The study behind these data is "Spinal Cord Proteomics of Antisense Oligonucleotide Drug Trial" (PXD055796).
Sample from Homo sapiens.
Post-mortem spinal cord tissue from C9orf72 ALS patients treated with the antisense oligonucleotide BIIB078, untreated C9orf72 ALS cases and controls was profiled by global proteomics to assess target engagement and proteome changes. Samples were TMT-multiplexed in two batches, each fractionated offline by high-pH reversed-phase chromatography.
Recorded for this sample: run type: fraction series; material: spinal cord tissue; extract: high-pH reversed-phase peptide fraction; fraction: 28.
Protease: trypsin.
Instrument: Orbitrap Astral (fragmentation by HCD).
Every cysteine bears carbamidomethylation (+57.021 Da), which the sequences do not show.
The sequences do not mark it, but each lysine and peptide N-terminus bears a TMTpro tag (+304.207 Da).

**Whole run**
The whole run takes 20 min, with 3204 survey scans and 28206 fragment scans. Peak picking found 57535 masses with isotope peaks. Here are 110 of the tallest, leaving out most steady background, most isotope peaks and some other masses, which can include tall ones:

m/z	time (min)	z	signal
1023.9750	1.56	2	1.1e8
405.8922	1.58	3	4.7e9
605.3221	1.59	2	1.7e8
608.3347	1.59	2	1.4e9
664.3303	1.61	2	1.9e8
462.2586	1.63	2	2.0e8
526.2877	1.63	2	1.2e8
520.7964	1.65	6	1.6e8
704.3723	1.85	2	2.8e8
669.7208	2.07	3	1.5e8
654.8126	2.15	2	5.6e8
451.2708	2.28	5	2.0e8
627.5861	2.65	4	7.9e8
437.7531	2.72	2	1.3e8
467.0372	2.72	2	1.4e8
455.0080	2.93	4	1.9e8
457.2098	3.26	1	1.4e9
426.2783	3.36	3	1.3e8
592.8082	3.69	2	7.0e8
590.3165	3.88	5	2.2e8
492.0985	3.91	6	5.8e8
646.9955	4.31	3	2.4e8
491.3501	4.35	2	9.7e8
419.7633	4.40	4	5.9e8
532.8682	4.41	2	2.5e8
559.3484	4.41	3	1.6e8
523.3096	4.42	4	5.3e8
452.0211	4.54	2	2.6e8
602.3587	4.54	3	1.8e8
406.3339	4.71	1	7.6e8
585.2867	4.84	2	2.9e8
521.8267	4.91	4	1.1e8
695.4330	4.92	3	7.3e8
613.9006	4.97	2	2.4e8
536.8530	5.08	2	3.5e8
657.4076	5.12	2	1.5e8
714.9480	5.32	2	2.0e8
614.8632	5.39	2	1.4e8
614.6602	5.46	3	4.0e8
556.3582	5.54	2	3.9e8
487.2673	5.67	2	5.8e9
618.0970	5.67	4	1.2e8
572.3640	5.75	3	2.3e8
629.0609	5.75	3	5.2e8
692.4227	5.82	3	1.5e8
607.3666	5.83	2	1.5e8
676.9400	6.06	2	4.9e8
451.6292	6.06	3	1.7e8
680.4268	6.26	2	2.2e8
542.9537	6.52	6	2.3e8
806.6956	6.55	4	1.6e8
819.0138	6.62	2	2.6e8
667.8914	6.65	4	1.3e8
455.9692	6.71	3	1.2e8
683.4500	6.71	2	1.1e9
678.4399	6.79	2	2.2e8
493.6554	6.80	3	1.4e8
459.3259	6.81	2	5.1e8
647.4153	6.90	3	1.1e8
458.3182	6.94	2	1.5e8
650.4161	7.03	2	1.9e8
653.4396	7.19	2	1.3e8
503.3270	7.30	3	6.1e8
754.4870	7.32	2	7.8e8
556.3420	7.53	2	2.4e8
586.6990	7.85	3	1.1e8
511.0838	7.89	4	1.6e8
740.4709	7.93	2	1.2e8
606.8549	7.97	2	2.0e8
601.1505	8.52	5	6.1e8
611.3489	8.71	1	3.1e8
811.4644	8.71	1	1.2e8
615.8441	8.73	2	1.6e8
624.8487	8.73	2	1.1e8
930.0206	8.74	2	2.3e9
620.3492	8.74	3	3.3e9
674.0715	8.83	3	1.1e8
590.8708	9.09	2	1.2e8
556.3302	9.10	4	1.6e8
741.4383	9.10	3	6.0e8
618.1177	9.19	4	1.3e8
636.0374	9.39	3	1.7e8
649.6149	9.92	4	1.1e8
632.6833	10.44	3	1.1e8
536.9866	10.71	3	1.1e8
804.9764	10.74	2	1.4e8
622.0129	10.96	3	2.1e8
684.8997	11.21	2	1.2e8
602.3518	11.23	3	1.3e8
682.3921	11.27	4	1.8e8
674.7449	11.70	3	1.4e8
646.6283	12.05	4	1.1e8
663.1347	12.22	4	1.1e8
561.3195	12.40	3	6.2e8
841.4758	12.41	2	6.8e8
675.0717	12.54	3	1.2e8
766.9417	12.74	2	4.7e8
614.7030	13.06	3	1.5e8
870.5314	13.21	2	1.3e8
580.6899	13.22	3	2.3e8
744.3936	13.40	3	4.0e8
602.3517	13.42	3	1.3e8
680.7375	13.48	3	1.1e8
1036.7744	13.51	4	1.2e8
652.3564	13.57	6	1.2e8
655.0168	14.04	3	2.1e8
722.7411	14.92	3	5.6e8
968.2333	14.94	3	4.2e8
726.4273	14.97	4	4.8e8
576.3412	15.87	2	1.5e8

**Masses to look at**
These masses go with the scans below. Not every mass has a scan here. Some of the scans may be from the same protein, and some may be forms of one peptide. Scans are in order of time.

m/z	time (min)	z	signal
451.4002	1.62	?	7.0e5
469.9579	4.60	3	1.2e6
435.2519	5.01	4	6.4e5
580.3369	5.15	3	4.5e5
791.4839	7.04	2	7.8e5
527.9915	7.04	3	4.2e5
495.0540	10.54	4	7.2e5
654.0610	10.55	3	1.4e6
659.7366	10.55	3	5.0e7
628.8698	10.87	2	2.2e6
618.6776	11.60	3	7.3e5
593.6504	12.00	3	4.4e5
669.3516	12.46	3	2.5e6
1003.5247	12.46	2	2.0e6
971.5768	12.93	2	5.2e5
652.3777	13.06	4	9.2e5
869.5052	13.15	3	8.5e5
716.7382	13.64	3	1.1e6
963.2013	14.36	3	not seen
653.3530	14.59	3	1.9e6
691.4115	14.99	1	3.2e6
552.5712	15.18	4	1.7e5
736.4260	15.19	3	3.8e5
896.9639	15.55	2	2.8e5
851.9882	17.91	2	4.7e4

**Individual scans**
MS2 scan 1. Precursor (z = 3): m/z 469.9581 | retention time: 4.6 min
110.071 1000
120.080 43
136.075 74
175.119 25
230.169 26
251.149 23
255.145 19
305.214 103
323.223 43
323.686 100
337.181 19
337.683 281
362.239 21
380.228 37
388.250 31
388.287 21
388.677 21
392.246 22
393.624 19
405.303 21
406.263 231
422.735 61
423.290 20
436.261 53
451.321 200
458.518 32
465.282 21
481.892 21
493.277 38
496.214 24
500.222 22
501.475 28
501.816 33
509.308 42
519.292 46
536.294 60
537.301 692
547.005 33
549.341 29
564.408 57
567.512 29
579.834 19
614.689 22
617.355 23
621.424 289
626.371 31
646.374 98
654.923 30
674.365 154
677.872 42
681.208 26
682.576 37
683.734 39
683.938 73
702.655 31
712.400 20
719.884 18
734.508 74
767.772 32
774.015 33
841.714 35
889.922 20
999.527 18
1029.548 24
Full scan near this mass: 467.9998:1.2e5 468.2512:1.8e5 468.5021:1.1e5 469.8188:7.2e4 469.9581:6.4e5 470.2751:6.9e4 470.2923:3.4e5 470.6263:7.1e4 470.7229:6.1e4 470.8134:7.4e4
Peptide matches:
1) TMHLGLK [0.99]
Peak labels:
* 451.321 = y1 +K
* 564.408 = y2 +L
* 621.424 = y3 +G
* 734.508 = y4 +L
* 501.816 = y6++ +MH
* 406.263 = b1 +T
* 537.301 = b2 +M
* 674.365 = b3 +H
* 337.683 = b3++
* 422.735 = b5++ +LG
* 519.292 = b2-H2O
* 509.308 = a2
* 646.374 = a3
* 251.149 = int. HL
* 110.071 = imm H
* 305.214 = cleaved tag

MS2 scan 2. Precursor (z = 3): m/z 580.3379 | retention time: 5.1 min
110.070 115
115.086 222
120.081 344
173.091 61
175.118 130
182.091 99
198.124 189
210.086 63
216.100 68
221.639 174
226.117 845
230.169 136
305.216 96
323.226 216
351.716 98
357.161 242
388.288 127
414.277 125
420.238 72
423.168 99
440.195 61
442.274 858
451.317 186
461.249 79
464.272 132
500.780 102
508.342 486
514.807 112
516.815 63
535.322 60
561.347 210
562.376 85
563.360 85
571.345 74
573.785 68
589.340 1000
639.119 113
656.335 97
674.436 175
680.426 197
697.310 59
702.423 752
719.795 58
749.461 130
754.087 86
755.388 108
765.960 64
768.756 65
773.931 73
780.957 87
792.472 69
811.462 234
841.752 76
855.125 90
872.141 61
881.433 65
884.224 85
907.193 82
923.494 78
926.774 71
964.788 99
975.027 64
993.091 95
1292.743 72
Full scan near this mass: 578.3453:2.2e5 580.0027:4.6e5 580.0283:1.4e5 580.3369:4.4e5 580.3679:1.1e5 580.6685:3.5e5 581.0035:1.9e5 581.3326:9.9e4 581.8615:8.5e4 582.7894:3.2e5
Peptide matches:
1) HFIPQMTAGK selected as M+1 [0.99]
Peak labels:
* 451.317 = y1 +K
* 508.342 = y2 +G
* 680.426 = y4 +TA
* 811.462 = y5 +M
* 442.274 = b1 +H
* 221.639 = b1++
* 589.340 = b2 +F
* 702.423 = b3 +I
* 351.716 = b3++
* 464.272 = b5++ +PQ
* 414.277 = a1
* 561.347 = a2
* 674.436 = a3
* 173.091 = int. TA
* 198.124 = int. PQ-CO
* 226.117 = int. PQ
* 357.161 = int. PQM
* 110.070 = imm H
* 120.081 = imm F
* 305.216 = cleaved tag

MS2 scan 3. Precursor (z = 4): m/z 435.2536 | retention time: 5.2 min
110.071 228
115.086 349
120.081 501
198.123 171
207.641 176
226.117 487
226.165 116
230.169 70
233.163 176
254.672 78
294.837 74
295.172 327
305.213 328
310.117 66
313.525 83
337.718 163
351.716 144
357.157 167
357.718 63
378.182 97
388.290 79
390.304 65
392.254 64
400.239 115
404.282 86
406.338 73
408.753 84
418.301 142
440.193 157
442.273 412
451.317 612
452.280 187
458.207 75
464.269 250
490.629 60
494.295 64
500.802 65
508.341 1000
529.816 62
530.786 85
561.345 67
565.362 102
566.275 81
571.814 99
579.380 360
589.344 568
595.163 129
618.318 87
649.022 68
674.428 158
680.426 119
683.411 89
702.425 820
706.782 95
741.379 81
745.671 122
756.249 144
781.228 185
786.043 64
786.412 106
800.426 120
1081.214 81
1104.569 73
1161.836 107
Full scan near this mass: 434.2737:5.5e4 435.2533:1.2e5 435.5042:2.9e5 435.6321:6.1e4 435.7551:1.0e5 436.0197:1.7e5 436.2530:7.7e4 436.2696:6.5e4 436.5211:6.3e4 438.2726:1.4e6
Peptide matches:
1) HFIPQMTAGK [0.99]
Peak labels:
* 451.317 = y1 +K
* 226.165 = y1++
* 508.341 = y2 +G
* 254.672 = y2++
* 579.380 = y3 +A
* 680.426 = y4 +T
* 442.273 = b1 +H
* 589.344 = b2 +F
* 295.172 = b2++
* 702.425 = b3 +I
* 351.716 = b3++
* 400.239 = b4++ +P
* 464.269 = b5++ +Q
* 571.814 = b7-NH3++
* 561.345 = a2
* 674.428 = a3
* 198.123 = int. PQ-CO
* 226.117 = int. PQ
* 357.157 = int. PQM
* 458.207 = int. PQMT
* 110.071 = imm H
* 120.081 = imm F
* 305.213 = cleaved tag

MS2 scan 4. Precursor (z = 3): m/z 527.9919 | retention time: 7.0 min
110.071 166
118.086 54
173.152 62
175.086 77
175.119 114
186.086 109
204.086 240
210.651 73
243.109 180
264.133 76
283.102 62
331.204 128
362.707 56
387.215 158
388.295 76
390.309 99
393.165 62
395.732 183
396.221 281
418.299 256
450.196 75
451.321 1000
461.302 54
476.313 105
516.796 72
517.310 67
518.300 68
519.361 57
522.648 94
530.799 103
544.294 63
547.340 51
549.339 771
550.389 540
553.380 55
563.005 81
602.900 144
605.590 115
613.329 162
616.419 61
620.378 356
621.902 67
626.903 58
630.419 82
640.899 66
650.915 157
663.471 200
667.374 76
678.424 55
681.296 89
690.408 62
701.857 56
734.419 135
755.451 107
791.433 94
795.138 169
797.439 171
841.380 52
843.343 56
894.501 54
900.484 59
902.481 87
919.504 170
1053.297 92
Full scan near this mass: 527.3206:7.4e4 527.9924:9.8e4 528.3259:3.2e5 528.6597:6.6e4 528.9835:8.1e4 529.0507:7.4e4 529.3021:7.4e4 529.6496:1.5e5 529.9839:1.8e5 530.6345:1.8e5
Peptide matches:
1) LMANGQLVK [0.99]
Peak labels:
* 451.321 = y1 +K
* 550.389 = y2 +V
* 663.471 = y3 +L
* 418.299 = b1 +L
* 549.339 = b2 +M
* 620.378 = b3 +A
* 734.419 = b4 +N
* 791.433 = b5 +G
* 919.504 = b6 +Q
* 902.481 = b6-NH3
* 390.309 = a1
* 186.086 = int. AN
* 243.109 = int. ANG

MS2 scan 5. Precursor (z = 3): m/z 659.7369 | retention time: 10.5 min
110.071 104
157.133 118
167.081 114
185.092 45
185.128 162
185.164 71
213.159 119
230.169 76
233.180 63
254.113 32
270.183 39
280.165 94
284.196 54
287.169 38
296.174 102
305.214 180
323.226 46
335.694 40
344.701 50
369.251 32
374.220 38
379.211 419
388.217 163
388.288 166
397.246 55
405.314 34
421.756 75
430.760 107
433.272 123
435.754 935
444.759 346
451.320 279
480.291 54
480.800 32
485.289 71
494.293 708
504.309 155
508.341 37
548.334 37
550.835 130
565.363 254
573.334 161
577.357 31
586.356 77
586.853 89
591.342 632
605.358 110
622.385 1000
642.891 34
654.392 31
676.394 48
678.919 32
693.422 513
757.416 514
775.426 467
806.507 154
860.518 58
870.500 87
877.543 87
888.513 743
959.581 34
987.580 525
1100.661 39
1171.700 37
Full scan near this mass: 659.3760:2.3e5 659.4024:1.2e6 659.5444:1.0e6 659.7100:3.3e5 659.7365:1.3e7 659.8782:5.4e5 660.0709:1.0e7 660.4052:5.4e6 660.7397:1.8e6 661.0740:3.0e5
Peptide matches:
1) QASPSIVIALAGNK [0.99]
Peak labels:
* 451.320 = y1 +K
* 565.363 = y2 +N
* 622.385 = y3 +G
* 693.422 = y4 +A
* 806.507 = y5 +L
* 877.543 = y6 +A
* 433.272 = b1 +Q
* 504.309 = b2 +A
* 591.342 = b3 +S
* 775.426 = b5 +PS
* 888.513 = b6 +I
* 987.580 = b7 +V
* 1100.661 = b8 +I
* 1171.700 = b9 +A
* 548.334 = y2-NH3
* 605.358 = y3-NH3
* 676.394 = y4-NH3
* 860.518 = y6-NH3
* 430.760 = y6-NH3++
* 573.334 = b3-H2O
* 757.416 = b5-H2O
* 870.500 = b6-H2O
* 959.581 = a7
* 157.133 = int. IA-CO
* 167.081 = int. SP-H2O
* 185.092 = int. SP
* 185.128 = int. IA
* 185.164 = int. IV-CO
* 213.159 = int. IV
* 284.196 = int. VIA
* 369.251 = int. IALA
* 397.246 = int. PSIV
* 305.214 = cleaved tag

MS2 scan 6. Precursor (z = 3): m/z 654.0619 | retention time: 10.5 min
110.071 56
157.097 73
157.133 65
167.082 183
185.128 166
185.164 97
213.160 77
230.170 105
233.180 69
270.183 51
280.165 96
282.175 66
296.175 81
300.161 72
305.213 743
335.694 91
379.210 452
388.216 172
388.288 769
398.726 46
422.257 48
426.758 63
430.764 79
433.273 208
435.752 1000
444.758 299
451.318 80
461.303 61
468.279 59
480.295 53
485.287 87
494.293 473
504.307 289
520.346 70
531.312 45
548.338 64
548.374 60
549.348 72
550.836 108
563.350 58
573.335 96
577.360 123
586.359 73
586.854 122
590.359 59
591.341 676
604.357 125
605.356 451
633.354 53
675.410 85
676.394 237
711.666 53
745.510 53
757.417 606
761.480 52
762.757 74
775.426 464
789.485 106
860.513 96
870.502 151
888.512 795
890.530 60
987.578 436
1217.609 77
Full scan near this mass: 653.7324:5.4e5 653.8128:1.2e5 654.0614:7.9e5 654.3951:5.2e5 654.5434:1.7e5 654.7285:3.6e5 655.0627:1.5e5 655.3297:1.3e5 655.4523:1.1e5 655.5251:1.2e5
Relative to scan 5, the neutral mass is about 17.02 Da lighter. Recurring here: that scan's b1, b2, b3, b5, b6, b7 and y1. Moved by the same mass: scan 5's y2 to 548.338, y3 to 605.356, y4 to 676.394, y5 to 789.485, y6 to 860.513.
Peptide matches:
1) QASPSIVIALAGN[-17.0265]K [0.75]
Peak labels:
* 451.318 = y1 +K
* 548.338 = y2 +N[-17.0265]
* 605.356 = y3 +G
* 676.394 = y4 +A
* 789.485 = y5 +L
* 860.513 = y6 +A
* 430.764 = y6++
* 433.273 = b1 +Q
* 504.307 = b2 +A
* 591.341 = b3 +S
* 775.426 = b5 +PS
* 888.512 = b6 +I
* 987.578 = b7 +V
* 531.312 = y2-NH3
* 573.335 = b3-H2O
* 757.417 = b5-H2O
* 870.502 = b6-H2O
* 563.350 = a3
* 157.133 = int. IA-CO
* 185.128 = int. IA
* 185.164 = int. IV-CO
* 213.160 = int. IV
* 305.213 = cleaved tag

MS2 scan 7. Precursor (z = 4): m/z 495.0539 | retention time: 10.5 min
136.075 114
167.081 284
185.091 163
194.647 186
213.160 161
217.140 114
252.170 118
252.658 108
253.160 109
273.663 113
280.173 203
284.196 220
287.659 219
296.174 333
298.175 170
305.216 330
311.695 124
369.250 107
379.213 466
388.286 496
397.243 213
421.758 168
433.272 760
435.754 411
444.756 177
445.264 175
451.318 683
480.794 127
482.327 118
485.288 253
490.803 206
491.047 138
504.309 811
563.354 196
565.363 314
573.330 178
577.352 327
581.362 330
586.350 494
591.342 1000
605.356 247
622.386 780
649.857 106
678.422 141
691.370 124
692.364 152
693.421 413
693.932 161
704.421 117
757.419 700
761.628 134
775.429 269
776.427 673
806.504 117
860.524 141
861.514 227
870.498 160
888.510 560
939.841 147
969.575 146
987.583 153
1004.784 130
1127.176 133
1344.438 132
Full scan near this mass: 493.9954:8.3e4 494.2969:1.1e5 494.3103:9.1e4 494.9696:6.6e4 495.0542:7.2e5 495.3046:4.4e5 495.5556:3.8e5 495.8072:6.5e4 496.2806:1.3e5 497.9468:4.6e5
The same neutral mass as scan 5, in a different charge state and at about the same time. The peaks in common include scan 5's b5, b6, b7, y1, y2, y3, y4 and y5.
Peptide matches:
1) QASPSIVIALAGNK [0.99]
Peak labels:
* 451.318 = y1 +K
* 565.363 = y2 +N
* 622.386 = y3 +G
* 311.695 = y3++
* 693.421 = y4 +A
* 806.504 = y5 +L
* 693.932 = y11++
* 433.272 = b1 +Q
* 504.309 = b2 +A
* 591.342 = b3 +S
* 775.429 = b5 +PS
* 888.510 = b6 +I
* 987.583 = b7 +V
* 605.356 = y3-NH3
* 860.524 = y6-NH3
* 573.330 = b3-H2O
* 757.419 = b5-H2O
* 870.498 = b6-H2O
* 969.575 = b7-H2O
* 563.354 = a3
* 490.803 = prec-NH3++++
* 167.081 = int. SP-H2O
* 185.091 = int. SP
* 213.160 = int. IV
* 284.196 = int. VIA
* 298.175 = int. PSI
* 369.250 = int. IALA
* 397.243 = int. PSIV
* 581.362 = int. PSIVIA
* 305.216 = cleaved tag

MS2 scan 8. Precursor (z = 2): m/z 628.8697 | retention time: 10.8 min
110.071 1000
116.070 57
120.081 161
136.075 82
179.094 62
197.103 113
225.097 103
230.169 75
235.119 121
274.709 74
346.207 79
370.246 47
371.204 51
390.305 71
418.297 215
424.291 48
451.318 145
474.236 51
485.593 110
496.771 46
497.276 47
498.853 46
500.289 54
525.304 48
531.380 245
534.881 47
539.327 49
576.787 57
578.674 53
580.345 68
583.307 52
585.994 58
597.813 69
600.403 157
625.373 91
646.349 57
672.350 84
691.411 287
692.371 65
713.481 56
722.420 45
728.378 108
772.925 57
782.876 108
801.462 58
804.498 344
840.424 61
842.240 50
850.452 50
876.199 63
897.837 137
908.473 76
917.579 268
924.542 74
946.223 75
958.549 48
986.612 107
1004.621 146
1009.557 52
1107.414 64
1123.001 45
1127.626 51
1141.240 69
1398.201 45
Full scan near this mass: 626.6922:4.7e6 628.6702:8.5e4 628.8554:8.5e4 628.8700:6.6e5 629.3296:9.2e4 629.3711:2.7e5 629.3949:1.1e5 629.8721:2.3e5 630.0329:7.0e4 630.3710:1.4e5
Peptide matches:
1) IICILSHP [0.99]
Peak labels:
* 116.070 = y1 +P
* 418.297 = b1 +I
* 531.380 = b2 +I
* 691.411 = b3 +C
* 804.498 = b4 +I
* 917.579 = b5 +L
* 235.119 = y2-H2O
* 390.305 = a1
* 197.103 = int. SH-CO
* 225.097 = int. SH
* 474.236 = int. CILS
* 500.289 = int. ICIL
* 110.071 = imm H

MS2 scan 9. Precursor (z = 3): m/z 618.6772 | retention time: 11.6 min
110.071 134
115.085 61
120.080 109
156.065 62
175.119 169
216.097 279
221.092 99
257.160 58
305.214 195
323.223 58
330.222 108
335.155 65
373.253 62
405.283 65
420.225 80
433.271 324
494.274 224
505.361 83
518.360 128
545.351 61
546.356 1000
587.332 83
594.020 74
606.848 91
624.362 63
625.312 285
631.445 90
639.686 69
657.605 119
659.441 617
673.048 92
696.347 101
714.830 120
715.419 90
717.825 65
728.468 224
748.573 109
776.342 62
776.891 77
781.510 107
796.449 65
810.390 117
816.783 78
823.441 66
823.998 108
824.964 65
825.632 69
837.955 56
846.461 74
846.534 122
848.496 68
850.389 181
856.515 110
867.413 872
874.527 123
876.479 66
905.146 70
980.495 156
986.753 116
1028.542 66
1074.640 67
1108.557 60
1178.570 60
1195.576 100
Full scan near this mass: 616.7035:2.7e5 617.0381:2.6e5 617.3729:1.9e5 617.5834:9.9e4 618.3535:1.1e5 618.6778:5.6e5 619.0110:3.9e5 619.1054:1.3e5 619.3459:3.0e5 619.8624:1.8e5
Peptide matches:
1) QLISQIGNAMGYVR [0.99]
Peak labels:
* 175.119 = y1 +R
* 494.274 = y4 +GYV
* 625.312 = y5 +M
* 696.347 = y6 +A
* 810.390 = y7 +N
* 867.413 = y8 +G
* 980.495 = y9 +I
* 1108.557 = y10 +Q
* 1195.576 = y11 +S
* 433.271 = b1 +Q
* 546.356 = b2 +L
* 659.441 = b3 +I
* 874.527 = b5 +SQ
* 257.160 = y2-NH3
* 420.225 = y3-NH3
* 850.389 = y8-NH3
* 1178.570 = y11-NH3
* 728.468 = b4-H2O
* 856.515 = b5-H2O
* 405.283 = a1
* 518.360 = a2
* 631.445 = a3
* 846.534 = a5
* 216.097 = int. SQ
* 221.092 = int. GY
* 305.214 = cleaved tag

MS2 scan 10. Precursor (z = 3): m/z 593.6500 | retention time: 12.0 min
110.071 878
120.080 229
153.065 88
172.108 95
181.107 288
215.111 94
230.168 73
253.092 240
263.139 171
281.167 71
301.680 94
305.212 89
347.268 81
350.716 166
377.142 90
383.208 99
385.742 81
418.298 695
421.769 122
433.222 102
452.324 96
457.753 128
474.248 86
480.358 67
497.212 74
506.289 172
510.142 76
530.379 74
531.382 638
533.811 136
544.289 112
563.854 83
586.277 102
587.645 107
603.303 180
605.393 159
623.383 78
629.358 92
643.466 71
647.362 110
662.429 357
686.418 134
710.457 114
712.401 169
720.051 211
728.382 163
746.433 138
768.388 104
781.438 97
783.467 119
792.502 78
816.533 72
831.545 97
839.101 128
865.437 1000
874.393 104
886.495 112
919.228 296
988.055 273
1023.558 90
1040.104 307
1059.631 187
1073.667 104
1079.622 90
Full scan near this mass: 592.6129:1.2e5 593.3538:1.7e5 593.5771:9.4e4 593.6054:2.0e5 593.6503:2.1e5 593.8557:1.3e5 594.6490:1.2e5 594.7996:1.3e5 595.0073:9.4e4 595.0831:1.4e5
Peptide matches:
1) IIMHDPFAMRPF [0.99]
Peak labels:
* 263.139 = y2 +PF
* 768.388 = y6
* 865.437 = y7 +P
* 433.222 = y7++
* 418.298 = b1 +I
* 531.382 = b2 +I
* 662.429 = b3 +M
* 457.753 = b5++ +HD
* 506.289 = b6++ +P
* 587.645 = prec-H2O+++
* 253.092 = int. HD
* 497.212 = int. HDPF
* 603.303 = int. PFAMR
* 110.071 = imm H
* 120.080 = imm F
* 305.212 = cleaved tag

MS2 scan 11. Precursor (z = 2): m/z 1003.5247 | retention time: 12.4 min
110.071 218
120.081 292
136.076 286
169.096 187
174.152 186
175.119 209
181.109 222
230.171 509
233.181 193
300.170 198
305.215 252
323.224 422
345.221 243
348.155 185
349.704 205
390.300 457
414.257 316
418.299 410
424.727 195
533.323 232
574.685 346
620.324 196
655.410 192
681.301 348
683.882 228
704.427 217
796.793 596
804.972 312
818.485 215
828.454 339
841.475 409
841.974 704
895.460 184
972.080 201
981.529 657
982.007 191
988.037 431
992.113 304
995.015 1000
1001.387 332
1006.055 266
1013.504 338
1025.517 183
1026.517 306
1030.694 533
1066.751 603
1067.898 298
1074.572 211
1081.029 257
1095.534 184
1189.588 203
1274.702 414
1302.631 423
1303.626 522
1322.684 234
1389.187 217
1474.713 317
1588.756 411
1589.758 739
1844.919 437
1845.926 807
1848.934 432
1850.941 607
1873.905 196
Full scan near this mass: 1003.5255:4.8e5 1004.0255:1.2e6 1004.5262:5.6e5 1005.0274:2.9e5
Peptide matches:
1) LNTAGGYPYSFWIGR [0.99]
Peak labels:
* 175.119 = y1 +R
* 345.221 = y3 +IG
* 1025.517 = y8
* 1302.631 = y11 +GGY
* 1474.713 = y13 +TA
* 1588.756 = y14 +N
* 418.299 = b1 +L
* 704.427 = b4 +NTA
* 818.485 = b6 +GG
* 981.529 = b7 +Y
* 390.300 = a1
* 995.015 = prec-NH3++
* 348.155 = int. PYS
* 681.301 = int. PYSFW
* 120.081 = imm F
* 136.076 = imm Y
* 305.215 = cleaved tag
* 1303.626 = y11 isotope
* 1589.758 = y14 isotope

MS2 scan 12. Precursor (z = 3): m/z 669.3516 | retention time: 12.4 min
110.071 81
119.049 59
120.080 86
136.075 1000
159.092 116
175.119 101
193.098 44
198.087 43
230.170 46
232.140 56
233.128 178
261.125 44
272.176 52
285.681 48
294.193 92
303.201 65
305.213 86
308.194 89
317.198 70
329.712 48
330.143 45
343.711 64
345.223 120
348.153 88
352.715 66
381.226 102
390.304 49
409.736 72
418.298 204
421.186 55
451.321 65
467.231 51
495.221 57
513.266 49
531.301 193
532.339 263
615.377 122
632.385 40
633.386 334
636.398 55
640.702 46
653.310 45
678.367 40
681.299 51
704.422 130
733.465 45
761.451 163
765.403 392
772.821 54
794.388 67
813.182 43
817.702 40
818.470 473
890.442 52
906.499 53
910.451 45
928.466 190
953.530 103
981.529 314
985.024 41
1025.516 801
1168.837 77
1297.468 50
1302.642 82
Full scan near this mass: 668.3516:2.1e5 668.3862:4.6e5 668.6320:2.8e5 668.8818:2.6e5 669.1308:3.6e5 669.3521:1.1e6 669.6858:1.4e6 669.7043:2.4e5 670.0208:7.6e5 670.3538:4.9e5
The same neutral mass as scan 11, at another charge and at about the same time. The peaks in common include scan 11's b1, b4, b6, b7, y1, y3, y8 and y11.
Peptide matches:
1) LNTAGGYPYSFWIGR [0.99]
Peak labels:
* 175.119 = y1 +R
* 232.140 = y2 +G
* 345.223 = y3 +I
* 531.301 = y4 +W
* 678.367 = y5 +F
* 765.403 = y6 +S
* 928.466 = y7 +Y
* 1025.516 = y8 +P
* 513.266 = y8++
* 1302.642 = y11 +GGY
* 418.298 = b1 +L
* 532.339 = b2 +N
* 633.386 = b3 +T
* 704.422 = b4 +A
* 761.451 = b5 +G
* 818.470 = b6 +G
* 981.529 = b7 +Y
* 910.451 = y7-H2O
* 615.377 = b3-H2O
* 390.304 = a1
* 953.530 = a7
* 233.128 = int. YP-CO
* 261.125 = int. YP
* 330.143 = int. PYS-H2O
* 348.153 = int. PYS
* 421.186 = int. SFW
* 495.221 = int. PYSF
* 681.299 = int. PYSFW
* 794.388 = int. PYSFWI
* 120.080 = imm F
* 136.075 = imm Y
* 159.092 = imm W
* 305.213 = cleaved tag

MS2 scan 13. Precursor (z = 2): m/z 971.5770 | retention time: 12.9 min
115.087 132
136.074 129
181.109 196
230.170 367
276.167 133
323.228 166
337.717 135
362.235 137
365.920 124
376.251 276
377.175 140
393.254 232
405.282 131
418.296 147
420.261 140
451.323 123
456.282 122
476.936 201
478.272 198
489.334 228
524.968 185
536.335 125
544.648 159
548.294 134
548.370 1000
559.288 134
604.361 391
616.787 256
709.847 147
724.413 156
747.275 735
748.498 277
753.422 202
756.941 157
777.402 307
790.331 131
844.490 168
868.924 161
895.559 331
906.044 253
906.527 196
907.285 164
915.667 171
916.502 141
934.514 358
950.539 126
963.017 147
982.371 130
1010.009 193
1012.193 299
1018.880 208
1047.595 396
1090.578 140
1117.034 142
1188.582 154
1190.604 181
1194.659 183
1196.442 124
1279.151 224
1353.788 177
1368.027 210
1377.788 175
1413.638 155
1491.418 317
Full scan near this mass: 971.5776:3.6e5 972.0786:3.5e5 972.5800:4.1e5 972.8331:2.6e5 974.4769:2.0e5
Peptide matches:
1) AIDTTQLFSLPK [0.99]
Peak labels:
* 451.323 = y1 +K
* 548.370 = y2 +P
* 748.498 = y4 +SL
* 895.559 = y5 +F
* 376.251 = b1 +A
* 489.334 = b2 +I
* 604.361 = b3 +D
* 934.514 = b6 +TTQ
* 1047.595 = b7 +L
* 1194.659 = b8 +F
* 916.502 = b6-H2O

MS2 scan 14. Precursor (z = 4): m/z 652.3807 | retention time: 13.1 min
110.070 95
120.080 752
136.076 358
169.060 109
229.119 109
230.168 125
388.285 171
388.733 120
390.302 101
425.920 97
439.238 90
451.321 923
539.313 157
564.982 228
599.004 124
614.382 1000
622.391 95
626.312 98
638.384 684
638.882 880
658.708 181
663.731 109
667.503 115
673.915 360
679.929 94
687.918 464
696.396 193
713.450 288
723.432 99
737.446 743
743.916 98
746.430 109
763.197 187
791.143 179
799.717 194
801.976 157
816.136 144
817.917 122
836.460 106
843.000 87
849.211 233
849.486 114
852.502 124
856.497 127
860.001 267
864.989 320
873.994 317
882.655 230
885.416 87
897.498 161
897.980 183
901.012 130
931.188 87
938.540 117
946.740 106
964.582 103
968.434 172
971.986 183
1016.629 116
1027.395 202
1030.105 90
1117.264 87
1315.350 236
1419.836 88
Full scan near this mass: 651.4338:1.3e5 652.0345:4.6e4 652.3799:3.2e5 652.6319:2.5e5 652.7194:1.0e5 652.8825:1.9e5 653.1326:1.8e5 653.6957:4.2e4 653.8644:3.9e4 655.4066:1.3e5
Peptide matches:
1) YLDFKVVEGSFVYK [0.99]
Peak labels:
* 451.321 = y1 +K
* 614.382 = y2 +Y
* 713.450 = y3 +V
* 696.396 = b3 +YLD
* 638.384 = b5++ +FK
* 687.918 = b6++ +V
* 737.446 = b7++ +V
* 801.976 = b8++ +E
* 873.994 = b10++ +GS
* 864.989 = b10-H2O++
* 938.540 = b11-H2O++
* 229.119 = int. LD
* 120.080 = imm F
* 136.076 = imm Y
* 638.882 = b5++ isotope

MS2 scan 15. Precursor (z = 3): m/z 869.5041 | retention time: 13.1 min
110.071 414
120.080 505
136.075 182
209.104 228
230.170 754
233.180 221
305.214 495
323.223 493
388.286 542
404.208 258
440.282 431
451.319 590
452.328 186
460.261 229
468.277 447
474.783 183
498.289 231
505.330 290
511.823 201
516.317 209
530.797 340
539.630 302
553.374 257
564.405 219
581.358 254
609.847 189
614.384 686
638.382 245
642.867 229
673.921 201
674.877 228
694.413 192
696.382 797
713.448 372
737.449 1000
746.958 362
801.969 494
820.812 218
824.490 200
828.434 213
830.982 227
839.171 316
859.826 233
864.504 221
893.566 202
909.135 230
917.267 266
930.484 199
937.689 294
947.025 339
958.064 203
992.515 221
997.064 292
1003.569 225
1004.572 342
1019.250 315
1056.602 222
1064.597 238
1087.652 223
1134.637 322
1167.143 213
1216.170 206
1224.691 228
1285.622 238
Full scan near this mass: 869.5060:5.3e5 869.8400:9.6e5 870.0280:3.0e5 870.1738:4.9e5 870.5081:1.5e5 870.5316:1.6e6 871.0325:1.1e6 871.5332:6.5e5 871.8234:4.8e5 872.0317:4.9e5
Same neutral mass as scan 14, in a different charge state and at about the same time. Recurring here: scan 14's b3, b5++, b7++, b8++, y1, y2 and y3.
Peptide matches:
1) YLDFKVVEGSFVYK [0.99]
Peak labels:
* 451.319 = y1 +K
* 614.384 = y2 +Y
* 713.448 = y3 +V
* 1004.572 = y6 +GSF
* 468.277 = b1 +Y
* 581.358 = b2 +L
* 696.382 = b3 +D
* 638.382 = b5++ +FK
* 737.449 = b7++ +VV
* 801.969 = b8++ +E
* 997.064 = b12++
* 440.282 = a1
* 120.080 = imm F
* 136.075 = imm Y
* 305.214 = cleaved tag

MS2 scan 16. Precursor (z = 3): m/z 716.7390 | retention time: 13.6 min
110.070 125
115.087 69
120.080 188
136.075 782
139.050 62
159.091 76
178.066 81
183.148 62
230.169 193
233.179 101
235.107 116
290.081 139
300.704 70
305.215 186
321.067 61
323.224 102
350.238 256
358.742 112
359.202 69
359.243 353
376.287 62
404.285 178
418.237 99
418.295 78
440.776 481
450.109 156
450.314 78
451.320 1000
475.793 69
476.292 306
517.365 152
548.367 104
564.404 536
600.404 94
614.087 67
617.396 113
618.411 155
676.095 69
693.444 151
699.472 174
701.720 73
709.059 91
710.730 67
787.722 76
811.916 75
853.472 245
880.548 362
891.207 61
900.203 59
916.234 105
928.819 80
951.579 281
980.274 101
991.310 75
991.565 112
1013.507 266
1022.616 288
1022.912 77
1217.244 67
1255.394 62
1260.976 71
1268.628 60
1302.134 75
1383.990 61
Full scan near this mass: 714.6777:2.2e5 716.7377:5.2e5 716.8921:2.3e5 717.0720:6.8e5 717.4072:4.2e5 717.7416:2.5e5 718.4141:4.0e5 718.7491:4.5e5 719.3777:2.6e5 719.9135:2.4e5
Peptide matches:
1) VITVYAALCCEIK [0.99]
Peak labels:
* 451.320 = y1 +K
* 564.404 = y2 +I
* 693.444 = y3 +E
* 853.472 = y4 +C
* 1013.507 = y5 +C
* 404.285 = b1 +V
* 517.365 = b2 +I
* 618.411 = b3 +T
* 880.548 = b5 +VY
* 951.579 = b6 +A
* 1022.616 = b7 +A
* 418.237 = y4-H2O++
* 600.404 = b3-H2O
* 699.472 = b4-H2O
* 376.287 = a1
* 710.730 = prec-H2O+++
* 235.107 = int. YA
* 290.081 = int. CE
* 321.067 = int. CC
* 450.109 = int. CCE
* 136.075 = imm Y
* 305.215 = cleaved tag

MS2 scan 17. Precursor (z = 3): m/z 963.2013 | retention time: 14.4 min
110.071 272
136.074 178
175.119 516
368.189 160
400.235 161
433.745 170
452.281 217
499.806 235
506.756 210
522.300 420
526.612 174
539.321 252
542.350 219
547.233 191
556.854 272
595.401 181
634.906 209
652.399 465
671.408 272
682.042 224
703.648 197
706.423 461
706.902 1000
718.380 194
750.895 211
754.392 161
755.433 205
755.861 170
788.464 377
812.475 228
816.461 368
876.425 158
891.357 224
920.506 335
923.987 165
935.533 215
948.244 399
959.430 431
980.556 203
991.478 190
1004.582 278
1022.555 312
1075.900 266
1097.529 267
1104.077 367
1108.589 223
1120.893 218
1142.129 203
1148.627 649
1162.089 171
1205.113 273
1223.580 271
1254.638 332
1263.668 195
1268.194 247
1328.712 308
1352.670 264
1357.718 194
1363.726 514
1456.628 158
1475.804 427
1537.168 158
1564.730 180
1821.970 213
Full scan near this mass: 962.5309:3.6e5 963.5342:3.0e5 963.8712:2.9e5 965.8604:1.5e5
Peptide matches:
1) KFDLGQDVIDFTGHALALYR [0.90]
Peak labels:
* 175.119 = y1 +R
* 522.300 = y4 +ALY
* 706.423 = y6 +AL
* 1148.627 = y10
* 1263.668 = y11 +D
* 1475.804 = y13 +VI
* 556.854 = b4++
* 706.902 = b7++ +GQD
* 935.533 = b11-NH3++
* 110.071 = imm H
* 136.074 = imm Y

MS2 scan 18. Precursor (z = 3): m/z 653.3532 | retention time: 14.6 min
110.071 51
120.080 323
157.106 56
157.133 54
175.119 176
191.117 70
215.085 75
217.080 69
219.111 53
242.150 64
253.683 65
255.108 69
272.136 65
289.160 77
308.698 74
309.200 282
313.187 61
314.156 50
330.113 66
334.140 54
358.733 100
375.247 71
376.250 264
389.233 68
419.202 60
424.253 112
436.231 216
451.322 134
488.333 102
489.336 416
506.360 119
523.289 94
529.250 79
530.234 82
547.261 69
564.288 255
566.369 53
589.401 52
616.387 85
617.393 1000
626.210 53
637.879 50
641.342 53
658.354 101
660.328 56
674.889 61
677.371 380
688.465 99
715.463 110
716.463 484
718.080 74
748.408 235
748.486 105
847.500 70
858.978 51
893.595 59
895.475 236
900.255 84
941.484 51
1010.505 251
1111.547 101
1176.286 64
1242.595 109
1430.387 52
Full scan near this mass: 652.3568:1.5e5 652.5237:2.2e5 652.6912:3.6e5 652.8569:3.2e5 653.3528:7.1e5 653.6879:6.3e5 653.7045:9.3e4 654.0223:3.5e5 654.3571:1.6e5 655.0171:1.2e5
Peptide matches:
1) ALQVMTDFAIQFNR [0.99]
Peak labels:
* 175.119 = y1 +R
* 289.160 = y2 +N
* 436.231 = y3 +F
* 564.288 = y4 +Q
* 677.371 = y5 +I
* 748.408 = y6 +A
* 895.475 = y7 +F
* 1010.505 = y8 +D
* 1111.547 = y9 +T
* 1242.595 = y10 +M
* 376.250 = b1 +A
* 489.336 = b2 +L
* 617.393 = b3 +Q
* 716.463 = b4 +V
* 847.500 = b5 +M
* 272.136 = y2-NH3
* 419.202 = y3-NH3
* 547.261 = y4-NH3
* 589.401 = a3
* 688.465 = a4
* 191.117 = int. FA-CO
* 217.080 = int. TD
* 219.111 = int. FA
* 242.150 = int. LQ
* 313.187 = int. AIQ
* 334.140 = int. DFA
* 120.080 = imm F

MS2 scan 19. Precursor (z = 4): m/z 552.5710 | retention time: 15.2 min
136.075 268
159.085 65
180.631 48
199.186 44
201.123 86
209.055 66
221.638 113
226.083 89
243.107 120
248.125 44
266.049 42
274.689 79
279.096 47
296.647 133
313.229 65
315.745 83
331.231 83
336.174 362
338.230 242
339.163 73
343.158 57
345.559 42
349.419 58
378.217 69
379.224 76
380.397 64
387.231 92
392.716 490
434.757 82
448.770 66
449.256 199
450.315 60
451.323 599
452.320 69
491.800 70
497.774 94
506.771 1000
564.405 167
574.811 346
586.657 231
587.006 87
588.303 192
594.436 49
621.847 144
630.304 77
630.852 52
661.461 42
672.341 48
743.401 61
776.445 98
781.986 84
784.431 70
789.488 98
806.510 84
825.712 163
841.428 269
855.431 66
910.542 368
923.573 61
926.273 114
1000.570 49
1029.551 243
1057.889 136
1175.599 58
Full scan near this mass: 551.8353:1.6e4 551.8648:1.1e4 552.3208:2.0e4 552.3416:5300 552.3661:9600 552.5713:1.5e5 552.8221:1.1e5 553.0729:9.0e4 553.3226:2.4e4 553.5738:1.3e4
Peptide matches:
1) HGGDIIDYLLNQLK [0.99]
Peak labels:
* 451.323 = y1 +K
* 564.405 = y2 +L
* 806.510 = y4 +NQ
* 221.638 = b1++ +H
* 336.174 = b4++ +GGD
* 784.431 = b5 +I
* 392.716 = b5++
* 449.256 = b6++ +I
* 506.771 = b7++ +D
* 1175.599 = b8 +Y
* 588.303 = b8++
* 789.488 = y4-NH3
* 497.774 = b7-H2O++
* 243.107 = int. NQ
* 279.096 = int. DY
* 343.158 = int. GGDI
* 136.075 = imm Y

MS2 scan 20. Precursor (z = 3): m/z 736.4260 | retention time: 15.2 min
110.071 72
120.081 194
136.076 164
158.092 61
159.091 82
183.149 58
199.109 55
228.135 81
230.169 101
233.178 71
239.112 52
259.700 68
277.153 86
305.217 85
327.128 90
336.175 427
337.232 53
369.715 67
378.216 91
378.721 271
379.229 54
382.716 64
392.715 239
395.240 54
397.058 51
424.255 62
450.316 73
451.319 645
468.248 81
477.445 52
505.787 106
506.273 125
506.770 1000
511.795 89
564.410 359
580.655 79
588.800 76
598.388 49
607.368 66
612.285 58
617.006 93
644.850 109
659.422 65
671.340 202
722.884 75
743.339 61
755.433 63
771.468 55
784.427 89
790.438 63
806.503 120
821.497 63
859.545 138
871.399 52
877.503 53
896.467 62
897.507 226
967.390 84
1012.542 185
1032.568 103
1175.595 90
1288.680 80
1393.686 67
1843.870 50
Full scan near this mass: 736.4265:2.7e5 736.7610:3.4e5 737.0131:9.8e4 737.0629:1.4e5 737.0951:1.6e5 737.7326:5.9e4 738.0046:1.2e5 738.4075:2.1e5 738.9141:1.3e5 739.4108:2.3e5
Same neutral mass as scan 19, in a different charge state and at about the same time. The peaks in common include that scan's b4++, b5, b5++, b7++, b8, y1 and y4.
Peptide matches:
1) HGGDIIDYLLNQLK [0.99]
Peak labels:
* 451.319 = y1 +K
* 806.503 = y4 +NQL
* 671.340 = b4
* 336.175 = b4++
* 784.427 = b5 +I
* 392.715 = b5++
* 897.507 = b6 +I
* 1012.542 = b7 +D
* 506.770 = b7++
* 1175.595 = b8 +Y
* 1288.680 = b9 +L
* 644.850 = b9++
* 395.240 = y4-NH3++
* 228.135 = int. LN
* 277.153 = int. YL
* 110.071 = imm H
* 136.076 = imm Y

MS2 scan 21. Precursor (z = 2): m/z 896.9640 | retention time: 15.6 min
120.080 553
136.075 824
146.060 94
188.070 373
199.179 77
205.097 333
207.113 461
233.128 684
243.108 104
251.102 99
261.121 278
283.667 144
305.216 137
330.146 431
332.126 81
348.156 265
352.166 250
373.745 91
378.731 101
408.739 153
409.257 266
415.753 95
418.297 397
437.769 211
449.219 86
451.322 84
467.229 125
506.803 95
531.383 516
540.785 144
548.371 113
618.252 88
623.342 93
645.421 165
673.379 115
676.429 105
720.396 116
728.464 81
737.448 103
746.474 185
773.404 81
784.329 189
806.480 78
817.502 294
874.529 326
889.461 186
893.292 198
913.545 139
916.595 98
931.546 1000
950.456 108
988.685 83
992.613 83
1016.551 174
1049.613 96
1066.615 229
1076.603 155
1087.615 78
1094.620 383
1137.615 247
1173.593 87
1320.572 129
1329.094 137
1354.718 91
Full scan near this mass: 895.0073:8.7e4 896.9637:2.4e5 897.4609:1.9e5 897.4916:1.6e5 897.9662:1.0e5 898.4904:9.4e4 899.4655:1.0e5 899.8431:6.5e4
Peptide matches:
1) LLNTAGGYPYSFW [0.99]
Peak labels:
* 205.097 = y1 +W
* 352.166 = y2 +F
* 418.297 = b1 +L
* 531.383 = b2 +L
* 645.421 = b3 +N
* 746.474 = b4 +T
* 817.502 = b5 +A
* 874.529 = b6 +G
* 931.546 = b7 +G
* 1094.620 = b8 +Y
* 1354.718 = b10 +PY
* 728.464 = b4-H2O
* 913.545 = b7-H2O
* 1076.603 = b8-H2O
* 1066.615 = a8
* 233.128 = int. YP-CO
* 251.102 = int. YS
* 261.121 = int. YP
* 330.146 = int. PYS-H2O
* 348.156 = int. PYS
* 120.080 = imm F
* 136.075 = imm Y

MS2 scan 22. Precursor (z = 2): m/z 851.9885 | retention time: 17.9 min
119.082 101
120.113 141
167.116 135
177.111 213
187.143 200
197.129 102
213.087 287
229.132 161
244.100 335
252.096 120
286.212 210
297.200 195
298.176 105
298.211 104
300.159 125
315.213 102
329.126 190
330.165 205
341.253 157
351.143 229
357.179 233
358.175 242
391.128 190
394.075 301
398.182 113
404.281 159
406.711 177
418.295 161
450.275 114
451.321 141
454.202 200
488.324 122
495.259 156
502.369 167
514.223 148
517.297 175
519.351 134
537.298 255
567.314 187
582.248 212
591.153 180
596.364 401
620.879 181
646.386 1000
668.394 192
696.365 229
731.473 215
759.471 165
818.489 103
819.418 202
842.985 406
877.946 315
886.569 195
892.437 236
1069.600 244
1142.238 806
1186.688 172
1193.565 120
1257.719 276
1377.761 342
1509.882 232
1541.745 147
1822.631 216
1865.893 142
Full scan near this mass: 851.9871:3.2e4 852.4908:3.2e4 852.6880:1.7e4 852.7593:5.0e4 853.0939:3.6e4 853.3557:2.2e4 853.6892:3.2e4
Peptide matches:
1) MPIIQDALAVLTN [0.50]
Peak labels:
* 517.297 = y5
* 646.386 = b3 +MPI
* 759.471 = b4 +I
* 1186.688 = b8
* 1257.719 = b9 +A
* 330.165 = y3-NH3
* 842.985 = prec-H2O++

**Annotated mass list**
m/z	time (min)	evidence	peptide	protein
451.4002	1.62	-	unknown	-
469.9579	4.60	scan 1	TMHLGLK	CTNND2
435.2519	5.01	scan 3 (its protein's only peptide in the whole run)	HFIPQMTAGK	ACADL (rests on one peptide)
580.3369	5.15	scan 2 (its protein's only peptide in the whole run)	HFIPQMTAGK selected as M+1	ACADL (rests on one peptide)
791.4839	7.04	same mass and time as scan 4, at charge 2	LMANGQLVK	GDI1 (or a close relative)
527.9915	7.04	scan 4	LMANGQLVK	GDI1 (or a close relative)
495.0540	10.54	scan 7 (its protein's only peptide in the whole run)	QASPSIVIALAGNK	RAB5B (rests on one peptide)
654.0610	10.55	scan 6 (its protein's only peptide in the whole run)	QASPSIVIALAGN[-17.0265]K (uncertain)	RAB5B, if the peptide is right (rests on one peptide)
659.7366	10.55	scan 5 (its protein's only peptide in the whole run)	QASPSIVIALAGNK	RAB5B (rests on one peptide)
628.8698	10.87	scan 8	IICILSHP	GDI1
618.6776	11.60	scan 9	QLISQIGNAMGYVR	WASHC4
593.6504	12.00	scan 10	IIMHDPFAMRPF	PCK2 (or a close relative)
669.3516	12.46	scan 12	LNTAGGYPYSFWIGR	CNTNAP1
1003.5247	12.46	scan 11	LNTAGGYPYSFWIGR	CNTNAP1
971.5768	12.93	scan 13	AIDTTQLFSLPK	PCK2
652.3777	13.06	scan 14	YLDFKVVEGSFVYK	GDI1
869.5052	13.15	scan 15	YLDFKVVEGSFVYK	GDI1
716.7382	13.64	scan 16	VITVYAALCCEIK	WASHC4
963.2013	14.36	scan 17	KFDLGQDVIDFTGHALALYR	GDI1 (or a close relative)
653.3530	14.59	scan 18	ALQVMTDFAIQFNR	AP1B1
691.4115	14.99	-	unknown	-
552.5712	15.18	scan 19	HGGDIIDYLLNQLK	PSMD1
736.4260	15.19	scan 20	HGGDIIDYLLNQLK	PSMD1
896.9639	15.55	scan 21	LLNTAGGYPYSFW	CNTNAP1
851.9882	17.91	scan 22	MPIIQDALAVLTN (uncertain)	CTNND2, if the peptide is right

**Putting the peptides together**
- Scans 4, 8, 14, 15 and 17: 4 peptides of Rab GDP dissociation inhibitor alpha (GDI1, P31150). These scans cover residues 81-89, 99-112, 174-193 and 300-307 of its 447 residues. 2 of the peptides could also come from a close relative.
- Scans 9 and 16: 2 peptides of WASH complex subunit 4 (WASHC4, Q2M389). These scans cover residues 90-102 and 914-927 of its 1173 residues.
- Scans 10 and 13: 2 peptides of Phosphoenolpyruvate carboxykinase [GTP], mitochondrial (PCK2, Q16822). These scans cover residues 492-503 and 589-600 of its 640 residues. 1 of the peptides could also come from a close relative.
- Scans 11, 12 and 21: 2 peptides of Contactin-associated protein 1 (CNTNAP1, P78357). These scans cover residues 682-697 of its 1384 residues.